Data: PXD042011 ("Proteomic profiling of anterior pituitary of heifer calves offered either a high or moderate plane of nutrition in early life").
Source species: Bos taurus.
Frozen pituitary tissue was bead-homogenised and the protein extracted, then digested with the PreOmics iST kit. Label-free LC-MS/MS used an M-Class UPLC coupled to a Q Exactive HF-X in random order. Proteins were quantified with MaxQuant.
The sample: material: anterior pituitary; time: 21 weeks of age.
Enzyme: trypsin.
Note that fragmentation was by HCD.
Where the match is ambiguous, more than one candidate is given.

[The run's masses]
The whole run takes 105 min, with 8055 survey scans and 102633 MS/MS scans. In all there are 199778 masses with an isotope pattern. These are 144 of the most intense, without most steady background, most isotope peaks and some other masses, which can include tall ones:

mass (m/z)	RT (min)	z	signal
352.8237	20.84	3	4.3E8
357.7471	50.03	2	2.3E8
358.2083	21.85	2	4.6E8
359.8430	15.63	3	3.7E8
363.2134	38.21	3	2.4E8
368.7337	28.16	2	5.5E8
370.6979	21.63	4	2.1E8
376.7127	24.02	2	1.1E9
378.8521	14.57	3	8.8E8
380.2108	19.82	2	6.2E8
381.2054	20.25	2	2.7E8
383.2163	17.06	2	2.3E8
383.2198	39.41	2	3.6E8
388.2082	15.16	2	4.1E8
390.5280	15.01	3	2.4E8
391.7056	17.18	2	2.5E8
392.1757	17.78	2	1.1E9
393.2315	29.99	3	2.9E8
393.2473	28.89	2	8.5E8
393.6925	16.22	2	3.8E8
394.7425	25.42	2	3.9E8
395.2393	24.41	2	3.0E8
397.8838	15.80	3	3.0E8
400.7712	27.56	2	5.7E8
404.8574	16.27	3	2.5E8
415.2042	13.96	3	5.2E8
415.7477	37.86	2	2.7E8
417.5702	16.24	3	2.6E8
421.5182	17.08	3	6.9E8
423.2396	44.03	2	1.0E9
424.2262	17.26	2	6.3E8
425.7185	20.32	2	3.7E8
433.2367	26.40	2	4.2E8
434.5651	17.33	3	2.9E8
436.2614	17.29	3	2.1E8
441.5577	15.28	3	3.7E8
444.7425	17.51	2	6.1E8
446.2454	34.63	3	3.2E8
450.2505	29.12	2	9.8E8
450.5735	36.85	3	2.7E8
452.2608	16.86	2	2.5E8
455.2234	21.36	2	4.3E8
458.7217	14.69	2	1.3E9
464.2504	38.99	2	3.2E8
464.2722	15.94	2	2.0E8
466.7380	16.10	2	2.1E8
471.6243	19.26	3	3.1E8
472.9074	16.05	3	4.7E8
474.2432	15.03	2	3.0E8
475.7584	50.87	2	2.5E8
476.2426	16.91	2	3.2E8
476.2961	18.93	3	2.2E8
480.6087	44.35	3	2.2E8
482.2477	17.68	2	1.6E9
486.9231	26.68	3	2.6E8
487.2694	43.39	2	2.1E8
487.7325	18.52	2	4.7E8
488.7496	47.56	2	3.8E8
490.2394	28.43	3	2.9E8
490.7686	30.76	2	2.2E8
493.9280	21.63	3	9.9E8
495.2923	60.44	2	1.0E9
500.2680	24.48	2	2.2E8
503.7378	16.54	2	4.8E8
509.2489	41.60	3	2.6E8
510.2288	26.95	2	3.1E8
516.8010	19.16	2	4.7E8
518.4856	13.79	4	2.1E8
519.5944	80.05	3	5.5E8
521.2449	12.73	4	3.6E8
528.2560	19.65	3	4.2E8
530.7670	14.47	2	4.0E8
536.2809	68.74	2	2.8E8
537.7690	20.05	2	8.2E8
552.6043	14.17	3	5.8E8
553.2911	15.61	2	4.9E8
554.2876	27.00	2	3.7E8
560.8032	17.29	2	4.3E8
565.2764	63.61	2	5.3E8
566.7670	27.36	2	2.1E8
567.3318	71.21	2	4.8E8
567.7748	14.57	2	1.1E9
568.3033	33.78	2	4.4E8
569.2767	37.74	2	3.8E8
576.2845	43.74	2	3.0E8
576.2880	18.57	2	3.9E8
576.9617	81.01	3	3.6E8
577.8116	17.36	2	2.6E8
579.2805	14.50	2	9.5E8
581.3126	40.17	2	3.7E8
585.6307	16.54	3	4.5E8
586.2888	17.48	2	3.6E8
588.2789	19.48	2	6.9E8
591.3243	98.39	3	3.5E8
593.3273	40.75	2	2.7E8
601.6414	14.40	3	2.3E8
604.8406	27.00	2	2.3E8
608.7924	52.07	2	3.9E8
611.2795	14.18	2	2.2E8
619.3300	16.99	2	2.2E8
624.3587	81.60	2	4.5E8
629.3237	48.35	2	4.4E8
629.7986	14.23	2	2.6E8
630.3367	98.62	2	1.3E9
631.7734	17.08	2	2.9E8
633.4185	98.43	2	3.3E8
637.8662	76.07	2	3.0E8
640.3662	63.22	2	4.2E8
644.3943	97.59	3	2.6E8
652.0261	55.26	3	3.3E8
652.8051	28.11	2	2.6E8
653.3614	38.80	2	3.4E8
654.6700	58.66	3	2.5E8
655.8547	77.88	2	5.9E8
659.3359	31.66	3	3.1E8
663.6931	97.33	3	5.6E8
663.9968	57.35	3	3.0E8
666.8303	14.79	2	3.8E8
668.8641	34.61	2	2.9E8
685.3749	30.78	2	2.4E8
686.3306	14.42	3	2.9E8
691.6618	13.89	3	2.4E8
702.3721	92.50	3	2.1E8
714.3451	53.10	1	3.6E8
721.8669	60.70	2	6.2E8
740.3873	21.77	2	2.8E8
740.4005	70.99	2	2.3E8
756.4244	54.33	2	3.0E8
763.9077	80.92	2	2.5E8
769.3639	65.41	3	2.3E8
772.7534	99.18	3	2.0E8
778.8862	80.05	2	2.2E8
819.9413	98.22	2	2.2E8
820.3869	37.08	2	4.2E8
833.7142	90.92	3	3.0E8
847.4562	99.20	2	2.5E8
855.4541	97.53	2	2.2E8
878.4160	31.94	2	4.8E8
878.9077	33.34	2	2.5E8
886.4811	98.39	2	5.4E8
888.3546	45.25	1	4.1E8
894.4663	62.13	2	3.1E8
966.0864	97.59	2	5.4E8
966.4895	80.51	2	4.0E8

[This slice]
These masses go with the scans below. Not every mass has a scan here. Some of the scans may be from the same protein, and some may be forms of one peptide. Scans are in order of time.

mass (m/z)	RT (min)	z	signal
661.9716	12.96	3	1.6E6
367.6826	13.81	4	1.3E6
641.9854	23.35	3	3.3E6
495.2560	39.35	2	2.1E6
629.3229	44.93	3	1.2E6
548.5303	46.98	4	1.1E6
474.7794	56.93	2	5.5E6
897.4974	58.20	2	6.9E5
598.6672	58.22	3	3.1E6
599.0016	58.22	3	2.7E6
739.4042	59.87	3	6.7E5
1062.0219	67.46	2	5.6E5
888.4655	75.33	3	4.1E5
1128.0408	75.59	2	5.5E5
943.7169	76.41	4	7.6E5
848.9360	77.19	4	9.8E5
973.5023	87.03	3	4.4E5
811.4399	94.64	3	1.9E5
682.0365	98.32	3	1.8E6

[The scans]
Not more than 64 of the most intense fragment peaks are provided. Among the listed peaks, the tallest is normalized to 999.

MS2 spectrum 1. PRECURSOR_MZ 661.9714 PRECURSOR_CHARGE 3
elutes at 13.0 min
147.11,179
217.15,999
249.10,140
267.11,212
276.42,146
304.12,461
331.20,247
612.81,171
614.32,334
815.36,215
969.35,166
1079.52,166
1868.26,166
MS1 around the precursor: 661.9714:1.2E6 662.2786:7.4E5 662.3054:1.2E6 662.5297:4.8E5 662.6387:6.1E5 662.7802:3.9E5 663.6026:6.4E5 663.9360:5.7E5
Likeliest peptide: HEEQSNEDTRVAEQPSK
Probability: 0.90
Not ruled out: none in contention
Matched peaks:
y1+ 147.11
b2-H2O+ 249.10
b2+ 267.11
y3+ 331.20
b8+ 969.35

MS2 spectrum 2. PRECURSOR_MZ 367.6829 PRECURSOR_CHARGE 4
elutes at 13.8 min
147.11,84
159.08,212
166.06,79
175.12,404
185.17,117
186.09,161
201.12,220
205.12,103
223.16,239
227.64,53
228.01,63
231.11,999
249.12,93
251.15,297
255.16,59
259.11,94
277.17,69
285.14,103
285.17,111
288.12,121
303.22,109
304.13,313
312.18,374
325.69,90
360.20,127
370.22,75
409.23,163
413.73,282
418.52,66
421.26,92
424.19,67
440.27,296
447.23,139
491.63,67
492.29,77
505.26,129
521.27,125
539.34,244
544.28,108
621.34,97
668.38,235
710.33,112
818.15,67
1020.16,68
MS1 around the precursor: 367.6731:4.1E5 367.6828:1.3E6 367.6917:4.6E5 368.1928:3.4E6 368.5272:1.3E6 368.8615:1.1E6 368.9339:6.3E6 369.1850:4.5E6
Likeliest peptide: HLLGAEHGDEPHR
Probability: 0.99
Not ruled out: none in contention
Matched peaks:
y1+ 175.12
y3++ 205.12
a2+ 223.16
b2+ 251.15
y2+ 312.18
y3+ 409.23
b4+ 421.26
y7++ 424.19
b5+ 492.29
b6+ 621.34
y6+ 710.33

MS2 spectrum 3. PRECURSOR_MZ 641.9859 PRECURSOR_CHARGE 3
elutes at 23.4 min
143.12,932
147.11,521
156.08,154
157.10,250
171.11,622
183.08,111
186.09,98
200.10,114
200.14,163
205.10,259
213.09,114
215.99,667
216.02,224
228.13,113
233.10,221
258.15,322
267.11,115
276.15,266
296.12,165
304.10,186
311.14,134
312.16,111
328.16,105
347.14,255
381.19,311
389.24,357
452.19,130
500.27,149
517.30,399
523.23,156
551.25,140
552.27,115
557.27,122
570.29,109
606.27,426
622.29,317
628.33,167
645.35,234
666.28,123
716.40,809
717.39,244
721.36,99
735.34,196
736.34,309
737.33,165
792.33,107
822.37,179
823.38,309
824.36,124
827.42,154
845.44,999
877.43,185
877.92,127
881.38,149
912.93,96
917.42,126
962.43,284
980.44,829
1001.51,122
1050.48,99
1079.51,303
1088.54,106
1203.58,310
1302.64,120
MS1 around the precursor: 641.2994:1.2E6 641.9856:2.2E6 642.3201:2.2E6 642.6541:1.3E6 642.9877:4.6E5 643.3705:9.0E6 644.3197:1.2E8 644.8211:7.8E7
Likeliest peptide: VANAEHVDSGVEAQQLEK
Probability: 0.99
Not ruled out: none in contention
Matched peaks:
a2+ 143.12
y1+ 147.11
int GV 157.10
b2+ 171.11
int AN 186.09
int AQ 200.10
y2-H2O+ 258.15
int EH 267.11
y2+ 276.15
int AQQ 328.16
y3+ 389.24
int NAEH 452.19
y4-NH3+ 500.27
y4+ 517.30
b6+ 622.29
y5-NH3+ 628.33
y5+ 645.35
y6+ 716.40
b7+ 721.36
y7-H2O+ 827.42
y7+ 845.44
y16++ 877.43
y17++ 912.93
b10-H2O+ 962.43
b10+ 980.44
y9+ 1001.51
b11+ 1079.51
y10+ 1088.54
y11+ 1203.58
y12+ 1302.64
Probable co-eluting peptide: TMNISPEQPQH (2+, m/z 641.30): y1+ 156.08, b2+ 233.10, b3+ 347.14, y3+ 381.19, y6+ 735.34, y7+ 822.37

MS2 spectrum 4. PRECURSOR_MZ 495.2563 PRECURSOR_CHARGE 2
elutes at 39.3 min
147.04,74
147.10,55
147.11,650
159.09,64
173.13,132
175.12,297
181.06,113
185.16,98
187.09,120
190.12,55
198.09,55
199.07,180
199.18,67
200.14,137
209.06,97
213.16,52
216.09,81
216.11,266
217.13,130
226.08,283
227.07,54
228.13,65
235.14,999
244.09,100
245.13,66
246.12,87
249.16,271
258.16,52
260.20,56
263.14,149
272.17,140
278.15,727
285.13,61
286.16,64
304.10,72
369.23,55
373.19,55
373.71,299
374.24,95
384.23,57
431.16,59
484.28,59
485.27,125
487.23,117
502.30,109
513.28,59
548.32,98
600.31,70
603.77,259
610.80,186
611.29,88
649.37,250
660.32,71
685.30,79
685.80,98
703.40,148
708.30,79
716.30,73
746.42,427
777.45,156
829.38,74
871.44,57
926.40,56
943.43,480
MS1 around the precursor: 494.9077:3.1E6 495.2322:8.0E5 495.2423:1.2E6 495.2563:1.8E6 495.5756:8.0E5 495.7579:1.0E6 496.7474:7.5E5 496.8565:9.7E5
Likeliest peptide: ENPFQNLK
Probability: 0.99
Not ruled out: none in contention
Matched peaks:
y1+ 147.11
b2-H2O+ 226.08
b2-NH3+ 227.07
b2+ 244.09
y2+ 260.20
int PFQ 373.19
y6++ 373.71
y3+ 374.24
y4-NH3+ 485.27
int NPFQ 487.23
y4+ 502.30
int PFQNL 600.31
y5+ 649.37
y6+ 746.42

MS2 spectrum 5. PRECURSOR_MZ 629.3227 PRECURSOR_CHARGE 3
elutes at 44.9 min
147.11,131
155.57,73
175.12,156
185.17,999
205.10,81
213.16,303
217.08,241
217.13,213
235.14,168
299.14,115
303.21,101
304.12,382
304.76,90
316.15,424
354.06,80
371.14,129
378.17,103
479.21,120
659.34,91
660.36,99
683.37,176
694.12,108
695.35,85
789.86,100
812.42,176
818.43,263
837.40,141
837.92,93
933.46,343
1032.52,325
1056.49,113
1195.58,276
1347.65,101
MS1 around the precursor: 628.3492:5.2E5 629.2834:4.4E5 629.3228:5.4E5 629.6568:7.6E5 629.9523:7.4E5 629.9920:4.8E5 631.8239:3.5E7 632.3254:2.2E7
Likeliest peptide: VITDVYYVDGTEVERK
Probability: 0.99
Not ruled out: none in contention
Matched peaks:
y1+ 147.11
a2+ 185.17
b2+ 213.16
int TD 217.08
y2+ 303.21
int TDV 316.15
int DVY 378.17
int TDVY 479.21
y5+ 660.36
y7+ 818.43
y14++ 837.40
y8+ 933.46
y9+ 1032.52
y10+ 1195.58

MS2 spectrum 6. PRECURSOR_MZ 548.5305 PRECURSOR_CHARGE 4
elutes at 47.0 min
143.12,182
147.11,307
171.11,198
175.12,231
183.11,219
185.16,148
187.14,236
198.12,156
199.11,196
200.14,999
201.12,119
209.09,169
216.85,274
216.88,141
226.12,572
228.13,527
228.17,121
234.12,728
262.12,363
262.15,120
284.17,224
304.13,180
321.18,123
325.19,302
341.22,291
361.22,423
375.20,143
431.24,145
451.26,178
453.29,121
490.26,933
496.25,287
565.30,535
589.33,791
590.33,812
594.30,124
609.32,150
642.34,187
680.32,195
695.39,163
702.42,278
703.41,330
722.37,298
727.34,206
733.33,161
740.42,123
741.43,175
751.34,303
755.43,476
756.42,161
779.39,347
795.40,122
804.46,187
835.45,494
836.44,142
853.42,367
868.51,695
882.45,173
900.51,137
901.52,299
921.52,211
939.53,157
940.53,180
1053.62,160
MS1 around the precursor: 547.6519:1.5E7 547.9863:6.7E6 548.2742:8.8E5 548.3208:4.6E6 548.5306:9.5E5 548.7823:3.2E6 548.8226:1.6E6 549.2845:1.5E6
Likeliest peptide: AVRVPGDEDGVTISGLEPDHK
Probability: 0.90
Not ruled out: none in contention
Matched peaks:
a2+ 143.12
y1+ 147.11
b2+ 171.11
y2+ 284.17
y4+ 496.25
b7+ 695.39
y7+ 795.40
y8+ 882.45
Probable co-eluting peptide: KVPQVSTPTLVEVSR (3+, m/z 547.32): y1+ 175.12, b2+ 228.17, y2+ 262.15, y3+ 361.22, b4+ 453.29, y4+ 490.26, y5+ 589.33, y6+ 702.42

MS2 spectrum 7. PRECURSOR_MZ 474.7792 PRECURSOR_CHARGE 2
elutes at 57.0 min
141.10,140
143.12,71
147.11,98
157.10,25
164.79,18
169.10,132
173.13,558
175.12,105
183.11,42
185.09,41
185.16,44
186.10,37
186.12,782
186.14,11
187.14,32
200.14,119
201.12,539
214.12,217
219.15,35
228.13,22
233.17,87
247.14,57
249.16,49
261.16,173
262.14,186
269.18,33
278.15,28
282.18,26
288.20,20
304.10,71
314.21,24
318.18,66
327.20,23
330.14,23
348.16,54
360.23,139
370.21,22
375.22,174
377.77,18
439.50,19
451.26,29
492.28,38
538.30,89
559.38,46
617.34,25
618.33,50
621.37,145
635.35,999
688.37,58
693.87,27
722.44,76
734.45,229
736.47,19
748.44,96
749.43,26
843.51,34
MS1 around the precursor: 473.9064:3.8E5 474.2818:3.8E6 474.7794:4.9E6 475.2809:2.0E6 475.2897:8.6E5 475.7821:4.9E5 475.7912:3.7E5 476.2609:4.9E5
Likeliest peptide: SLIPSYIR
Probability: 0.99
Not ruled out: none in contention
Matched peaks:
int PS-CO 157.10
a2+ 173.13
y1+ 175.12
b2-H2O+ 183.11
int PS 185.09
b2+ 201.12
y2+ 288.20
b3+ 314.21
y5++ 318.18
int PSY-H2O 330.14
int PSY 348.16
y4+ 538.30
y5-H2O+ 617.34
y5-NH3+ 618.33
y5+ 635.35
y6+ 748.44
y7-H2O+ 843.51

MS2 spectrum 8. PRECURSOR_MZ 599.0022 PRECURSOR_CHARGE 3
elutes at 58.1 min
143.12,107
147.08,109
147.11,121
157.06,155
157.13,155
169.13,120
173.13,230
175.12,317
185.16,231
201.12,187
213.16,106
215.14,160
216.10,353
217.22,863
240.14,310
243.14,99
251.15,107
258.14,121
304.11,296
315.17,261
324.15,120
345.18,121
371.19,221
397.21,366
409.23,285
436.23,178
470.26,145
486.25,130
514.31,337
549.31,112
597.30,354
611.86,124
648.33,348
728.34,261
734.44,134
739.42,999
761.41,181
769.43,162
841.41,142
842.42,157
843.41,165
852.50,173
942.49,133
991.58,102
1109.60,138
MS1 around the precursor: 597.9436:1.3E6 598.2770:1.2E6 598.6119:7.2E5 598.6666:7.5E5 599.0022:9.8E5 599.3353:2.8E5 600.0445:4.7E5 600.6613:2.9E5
Likeliest peptide: GSISQVIEQLPQPNRK as its M+1 isotope
Probability: 0.90
Not ruled out: none in contention
Matched peaks:
y1+ 147.11
b3-H2O+ 240.14
b3+ 258.14
int SQV 315.17
b4+ 345.18
int IEQ 371.19
int QVIE 470.26
y4+ 514.31
y6+ 739.42
y7+ 852.50
b9+ 942.49
y9+ 1109.60

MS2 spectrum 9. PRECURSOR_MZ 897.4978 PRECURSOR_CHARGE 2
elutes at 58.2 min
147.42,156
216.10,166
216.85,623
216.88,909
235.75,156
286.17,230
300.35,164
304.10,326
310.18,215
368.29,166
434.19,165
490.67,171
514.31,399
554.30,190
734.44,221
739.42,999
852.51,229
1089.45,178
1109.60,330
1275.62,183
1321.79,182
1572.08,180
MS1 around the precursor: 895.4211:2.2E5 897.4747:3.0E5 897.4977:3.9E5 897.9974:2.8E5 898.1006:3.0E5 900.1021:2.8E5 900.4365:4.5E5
Likeliest peptide: GSISQVIEQLPQPNRK
Probability: 0.90
Not ruled out: none in contention
Matched peaks:
y4+ 514.31
b6-H2O+ 554.30
y6+ 739.42
y7+ 852.51
y9+ 1109.60

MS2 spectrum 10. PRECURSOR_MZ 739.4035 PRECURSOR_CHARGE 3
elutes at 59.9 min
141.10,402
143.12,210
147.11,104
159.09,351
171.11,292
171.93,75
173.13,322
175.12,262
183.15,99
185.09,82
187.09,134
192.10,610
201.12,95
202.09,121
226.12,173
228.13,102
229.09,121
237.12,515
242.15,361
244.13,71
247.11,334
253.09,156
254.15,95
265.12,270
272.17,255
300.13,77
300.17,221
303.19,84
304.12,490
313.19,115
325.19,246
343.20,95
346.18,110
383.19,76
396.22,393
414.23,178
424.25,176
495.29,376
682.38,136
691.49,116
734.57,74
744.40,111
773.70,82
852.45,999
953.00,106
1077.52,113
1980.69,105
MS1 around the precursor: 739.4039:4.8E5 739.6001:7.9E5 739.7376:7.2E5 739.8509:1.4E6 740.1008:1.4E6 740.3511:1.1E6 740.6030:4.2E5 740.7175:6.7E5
Likeliest peptide: AVAATVPGADVGNAGLRPPMVPR
Probability: 0.90
Not ruled out: none in contention
Matched peaks:
a2+ 143.12
b2+ 171.11
y1+ 175.12
int PGA 226.12
b3+ 242.15
int AAT 244.13
int VPG 254.15
y2+ 272.17
int GNAG 300.13
y5++ 300.17
b4+ 313.19
int VPGA 325.19
int VAAT 343.20
b5-H2O+ 396.22
b5+ 414.23
b6-H2O+ 495.29
y13++ 682.38
y17++ 852.45

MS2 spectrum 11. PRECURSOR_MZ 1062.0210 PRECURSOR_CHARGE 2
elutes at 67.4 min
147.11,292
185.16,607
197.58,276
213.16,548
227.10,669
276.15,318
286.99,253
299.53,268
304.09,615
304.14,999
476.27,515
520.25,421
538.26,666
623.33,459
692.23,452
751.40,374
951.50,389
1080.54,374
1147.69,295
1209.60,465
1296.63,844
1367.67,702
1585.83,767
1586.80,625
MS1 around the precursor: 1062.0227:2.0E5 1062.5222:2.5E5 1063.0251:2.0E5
Likeliest peptide: LVSPETEASEESLQFSLEK
Probability: 0.99
Not ruled out: none in contention
Matched peaks:
y1+ 147.11
a2+ 185.16
b2+ 213.16
int PE 227.10
y2+ 276.15
y4+ 476.27
y5+ 623.33
y6+ 751.40
y8+ 951.50
y9+ 1080.54
y10+ 1209.60
y11+ 1296.63
y12+ 1367.67

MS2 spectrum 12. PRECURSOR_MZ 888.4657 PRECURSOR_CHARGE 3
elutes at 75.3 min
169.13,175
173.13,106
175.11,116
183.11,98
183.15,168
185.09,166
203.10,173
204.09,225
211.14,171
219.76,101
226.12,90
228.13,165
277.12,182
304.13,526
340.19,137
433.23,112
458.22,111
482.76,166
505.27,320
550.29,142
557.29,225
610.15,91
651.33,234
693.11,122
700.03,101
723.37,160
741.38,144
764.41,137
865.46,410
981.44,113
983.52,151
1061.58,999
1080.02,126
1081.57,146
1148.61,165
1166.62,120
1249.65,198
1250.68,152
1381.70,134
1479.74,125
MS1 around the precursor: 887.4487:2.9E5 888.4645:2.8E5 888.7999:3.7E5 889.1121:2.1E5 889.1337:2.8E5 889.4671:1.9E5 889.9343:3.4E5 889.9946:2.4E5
Likeliest peptide: TTPSATSLPQTVVMTSPVTLTSQTSK
Probability: 0.90
Not ruled out: none in contention
Matched peaks:
a2+ 175.11
int LP-CO 183.15
b2-H2O+ 185.09
b2+ 203.10
int LP 211.14
int PQ 226.12
b5+ 458.22
y5+ 550.29
int PSATSL 557.29
y6+ 651.33
b8-H2O+ 741.38
y7+ 764.41
y8+ 865.46
y10+ 1061.58
y11+ 1148.61
b12-H2O+ 1166.62
y12+ 1249.65
y14+ 1479.74

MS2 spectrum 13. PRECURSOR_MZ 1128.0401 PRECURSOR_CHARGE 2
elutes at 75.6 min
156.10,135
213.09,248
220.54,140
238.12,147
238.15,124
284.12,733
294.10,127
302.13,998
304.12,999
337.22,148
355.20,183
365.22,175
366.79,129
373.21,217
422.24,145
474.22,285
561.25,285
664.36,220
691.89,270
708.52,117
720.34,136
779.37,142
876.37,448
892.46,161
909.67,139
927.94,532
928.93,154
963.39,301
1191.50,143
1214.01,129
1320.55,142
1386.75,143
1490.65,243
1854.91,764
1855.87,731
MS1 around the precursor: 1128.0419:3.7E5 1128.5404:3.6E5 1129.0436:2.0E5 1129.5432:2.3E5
Likeliest peptide: ETAVPGPLGIEDISPSMSPDDK
Probability: 0.90
Not ruled out: none in contention
Matched peaks:
b2-H2O+ 213.09
b3-H2O+ 284.12
b3+ 302.13
int PGPL 365.22
y4+ 474.22
y5+ 561.25
y8+ 876.37
y18++ 927.94
y9+ 963.39
y11+ 1191.50
y12+ 1320.55
y14+ 1490.65
y18+ 1854.91

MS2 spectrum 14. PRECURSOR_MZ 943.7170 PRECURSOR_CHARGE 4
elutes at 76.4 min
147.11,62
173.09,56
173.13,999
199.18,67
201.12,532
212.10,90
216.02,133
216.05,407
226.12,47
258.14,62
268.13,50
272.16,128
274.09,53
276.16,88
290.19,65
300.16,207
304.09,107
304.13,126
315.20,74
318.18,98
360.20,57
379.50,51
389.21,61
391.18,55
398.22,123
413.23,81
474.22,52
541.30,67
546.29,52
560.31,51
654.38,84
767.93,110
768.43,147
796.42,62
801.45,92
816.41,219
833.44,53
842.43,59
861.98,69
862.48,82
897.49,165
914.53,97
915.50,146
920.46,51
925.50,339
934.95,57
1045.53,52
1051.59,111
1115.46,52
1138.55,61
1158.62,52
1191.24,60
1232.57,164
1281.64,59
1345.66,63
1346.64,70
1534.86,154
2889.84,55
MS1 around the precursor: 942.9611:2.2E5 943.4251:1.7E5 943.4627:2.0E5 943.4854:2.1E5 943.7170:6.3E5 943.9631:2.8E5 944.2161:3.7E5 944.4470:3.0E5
Likeliest peptide: TVASDGC[Carbamidomethyl]STPLREEGGC[Carbamidomethyl]SLASTPATTLHLLQLSGQR as its M+1 isotope
Probability: 0.90
Not ruled out: none in contention
Matched peaks:
a2+ 173.13
b2+ 201.12
int VAS 258.14
b3+ 272.16
y3+ 360.20
b5+ 474.22
y5+ 560.31
y14++ 767.93
y14++ iso1 768.43
y7+ 801.45
y16++ 861.98
y16++ iso1 862.48
y17++ 897.49
y8+ 914.53
y9+ 1051.59
y14+ 1534.86

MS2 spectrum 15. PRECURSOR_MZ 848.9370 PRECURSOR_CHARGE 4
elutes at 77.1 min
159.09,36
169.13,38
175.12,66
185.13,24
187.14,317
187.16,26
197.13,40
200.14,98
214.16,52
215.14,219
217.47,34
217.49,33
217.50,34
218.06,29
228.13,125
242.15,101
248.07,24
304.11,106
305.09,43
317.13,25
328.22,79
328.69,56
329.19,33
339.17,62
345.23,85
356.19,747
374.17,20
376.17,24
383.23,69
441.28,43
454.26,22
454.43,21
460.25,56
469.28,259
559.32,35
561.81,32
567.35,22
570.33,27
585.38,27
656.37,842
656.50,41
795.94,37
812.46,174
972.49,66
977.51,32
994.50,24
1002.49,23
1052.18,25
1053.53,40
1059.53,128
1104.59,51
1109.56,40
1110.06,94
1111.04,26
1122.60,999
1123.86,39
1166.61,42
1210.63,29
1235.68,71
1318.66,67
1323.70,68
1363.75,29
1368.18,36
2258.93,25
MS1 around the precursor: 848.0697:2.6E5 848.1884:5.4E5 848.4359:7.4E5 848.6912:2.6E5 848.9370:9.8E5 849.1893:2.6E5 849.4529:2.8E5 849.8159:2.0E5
Likeliest peptide: TLLASVGAAC[Carbamidomethyl]HSDLGDRPSPVLLSC[Carbamidomethyl]GVPVDVAR as its M+3 isotope
Probability: 0.90
Not ruled out: none in contention
Matched peaks:
y1+ 175.12
a2+ 187.14
b2-H2O+ 197.13
b2+ 215.14
int VGA 228.13
int SC[Carbamidomethyl]G 305.09
int C[Carbamidomethyl]GV 317.13
b3+ 328.22
y6++ 328.69
y3+ 345.23
y4+ 460.25
y5+ 559.32
b6-H2O+ 567.35
y6+ 656.37
y8+ 812.46
y9+ 972.49
b29+++ 977.51
b20-H2O++ 994.50
y10+ 1059.53
b22++ 1109.56
b22++ iso1 1110.06

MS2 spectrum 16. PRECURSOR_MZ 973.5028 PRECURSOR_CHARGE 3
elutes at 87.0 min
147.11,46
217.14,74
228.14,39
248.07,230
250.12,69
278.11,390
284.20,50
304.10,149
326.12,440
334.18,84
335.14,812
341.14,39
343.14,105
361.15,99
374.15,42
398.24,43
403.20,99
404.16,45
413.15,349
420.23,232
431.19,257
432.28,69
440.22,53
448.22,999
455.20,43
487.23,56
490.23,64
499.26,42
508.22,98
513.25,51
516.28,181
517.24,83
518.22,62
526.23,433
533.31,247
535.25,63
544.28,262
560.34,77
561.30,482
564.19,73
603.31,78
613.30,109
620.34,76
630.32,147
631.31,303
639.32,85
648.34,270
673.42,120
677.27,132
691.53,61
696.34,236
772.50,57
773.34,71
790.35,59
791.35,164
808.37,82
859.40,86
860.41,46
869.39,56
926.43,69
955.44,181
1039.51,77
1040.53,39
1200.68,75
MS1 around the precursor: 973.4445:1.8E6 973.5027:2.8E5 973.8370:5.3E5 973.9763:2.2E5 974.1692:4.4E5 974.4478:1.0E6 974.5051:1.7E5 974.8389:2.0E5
Likeliest peptide: MIGGQPQDVIFTSGGTESNNLVIQSVVK
Probability: 0.90
Not ruled out: none in contention
Matched peaks:
y1+ 147.11
a2+ 217.14
y4+ 432.28
b5+ 487.23
y5+ 560.34
y6+ 673.42
y7+ 772.50
b9+ 926.43
b10+ 1039.51
y11+ 1200.68

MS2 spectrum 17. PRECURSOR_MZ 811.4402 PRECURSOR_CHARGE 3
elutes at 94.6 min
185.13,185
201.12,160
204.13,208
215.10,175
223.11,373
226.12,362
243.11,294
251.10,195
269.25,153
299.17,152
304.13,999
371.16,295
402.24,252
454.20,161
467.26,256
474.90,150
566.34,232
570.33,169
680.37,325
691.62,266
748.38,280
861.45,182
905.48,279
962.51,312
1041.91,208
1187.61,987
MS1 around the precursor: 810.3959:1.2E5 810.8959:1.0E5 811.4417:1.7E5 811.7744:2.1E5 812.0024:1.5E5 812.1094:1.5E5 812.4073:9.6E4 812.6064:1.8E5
Likeliest peptide: NQQPVLPAGLQVPQTIVSSWNR
Probability: 0.90
Not ruled out: none in contention
Matched peaks:
int PAG 226.12
b2+ 243.11
b3+ 371.16
int PAGLQ 467.26
b6+ 680.37
y6+ 748.38
y7+ 861.45
b9+ 905.48
y8+ 962.51
y10+ 1187.61

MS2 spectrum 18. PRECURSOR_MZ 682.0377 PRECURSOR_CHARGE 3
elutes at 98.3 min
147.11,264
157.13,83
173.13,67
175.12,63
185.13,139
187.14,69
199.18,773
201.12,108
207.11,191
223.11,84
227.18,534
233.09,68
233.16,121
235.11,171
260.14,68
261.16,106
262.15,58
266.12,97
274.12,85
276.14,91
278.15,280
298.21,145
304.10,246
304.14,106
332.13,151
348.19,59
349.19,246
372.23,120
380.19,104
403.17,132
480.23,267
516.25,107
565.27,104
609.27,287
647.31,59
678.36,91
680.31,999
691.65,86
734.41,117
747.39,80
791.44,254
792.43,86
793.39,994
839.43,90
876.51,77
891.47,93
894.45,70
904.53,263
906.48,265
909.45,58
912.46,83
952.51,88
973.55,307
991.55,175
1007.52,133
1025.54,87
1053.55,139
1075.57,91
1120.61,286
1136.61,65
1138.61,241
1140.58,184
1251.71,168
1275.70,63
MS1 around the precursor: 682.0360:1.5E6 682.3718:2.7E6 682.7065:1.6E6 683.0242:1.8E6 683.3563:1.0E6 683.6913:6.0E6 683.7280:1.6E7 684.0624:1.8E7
Likeliest peptide: LLIEHQGISFLLAEMAMK
Probability: 0.99
Not ruled out: none in contention
Matched peaks:
y1+ 147.11
int LA-CO 157.13
int IS-CO 173.13
int LA 185.13
a2+ 199.18
int IS 201.12
int SF-CO 207.11
b2+ 227.18
int FL-CO 233.16
int SF 235.11
y2-H2O+ 260.14
int FL 261.16
int HQ 266.12
y2+ 278.15
int LLA 298.21
int AEM 332.13
int ISF 348.19
y3+ 349.19
int IEH 380.19
int AEMA 403.17
y4+ 480.23
y5+ 609.27
y6+ 680.31
b6+ 734.41
b7+ 791.44
y7+ 793.39
b8+ 904.53
y8+ 906.48
b9-H2O+ 973.55
y9+ 1053.55
b10-H2O+ 1120.61
y10+ 1140.58
b11+ 1251.71

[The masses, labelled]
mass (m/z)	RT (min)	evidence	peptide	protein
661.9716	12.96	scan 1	HEEQSNEDTRVAEQPSK	TP53BP1
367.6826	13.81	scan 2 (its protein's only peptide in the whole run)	HLLGAEHGDEPHR	WDR18 (rests on one peptide)
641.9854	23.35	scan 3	VANAEHVDSGVEAQQLEK	TP53BP1
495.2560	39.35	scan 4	ENPFQNLK	TP53BP1
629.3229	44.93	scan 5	VITDVYYVDGTEVERK	TP53BP1
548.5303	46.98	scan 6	AVRVPGDEDGVTISGLEPDHK	TNXB
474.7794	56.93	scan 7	SLIPSYIR	RAB6A
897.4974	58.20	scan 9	GSISQVIEQLPQPNRK	TP53BP1
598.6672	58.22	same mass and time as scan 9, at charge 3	GSISQVIEQLPQPNRK	TP53BP1
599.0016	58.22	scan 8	GSISQVIEQLPQPNRK as its M+1 isotope	TP53BP1
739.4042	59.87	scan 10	AVAATVPGADVGNAGLRPPMVPR	LPCAT2
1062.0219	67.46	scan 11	LVSPETEASEESLQFSLEK	TP53BP1
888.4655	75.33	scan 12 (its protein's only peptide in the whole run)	TTPSATSLPQTVVMTSPVTLTSQTSK	ATF1 (rests on one peptide)
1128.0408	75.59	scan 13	ETAVPGPLGIEDISPSMSPDDK	TP53BP1
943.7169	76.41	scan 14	TVASDGC[Carbamidomethyl]STPLREEGGC[Carbamidomethyl]SLASTPATTLHLLQLSGQR as its M+1 isotope	TP53BP1
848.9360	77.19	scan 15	TLLASVGAAC[Carbamidomethyl]HSDLGDRPSPVLLSC[Carbamidomethyl]GVPVDVAR as its M+3 isotope	SCLY
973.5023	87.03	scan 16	MIGGQPQDVIFTSGGTESNNLVIQSVVK	SCLY
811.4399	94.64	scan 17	NQQPVLPAGLQVPQTIVSSWNR	EXOSC10
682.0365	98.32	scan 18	LLIEHQGISFLLAEMAMK	ACADM

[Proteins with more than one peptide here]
- Scans 1, 3, 4, 5, 8, 9, 11, 13 and 14: 8 peptides of TP53-binding protein 1 (TP53BP1, E1BDS6). These scans cover residues 107-122, 224-240, 308-343, 863-880, 985-1003, 1247-1262, 1407-1428 and 1860-1867 of its 1966 residues.
- Scans 15 and 16: 2 peptides of Selenocysteine lyase (SCLY, A2VDS1). These scans cover residues 78-105 and 371-403 of its 437 residues.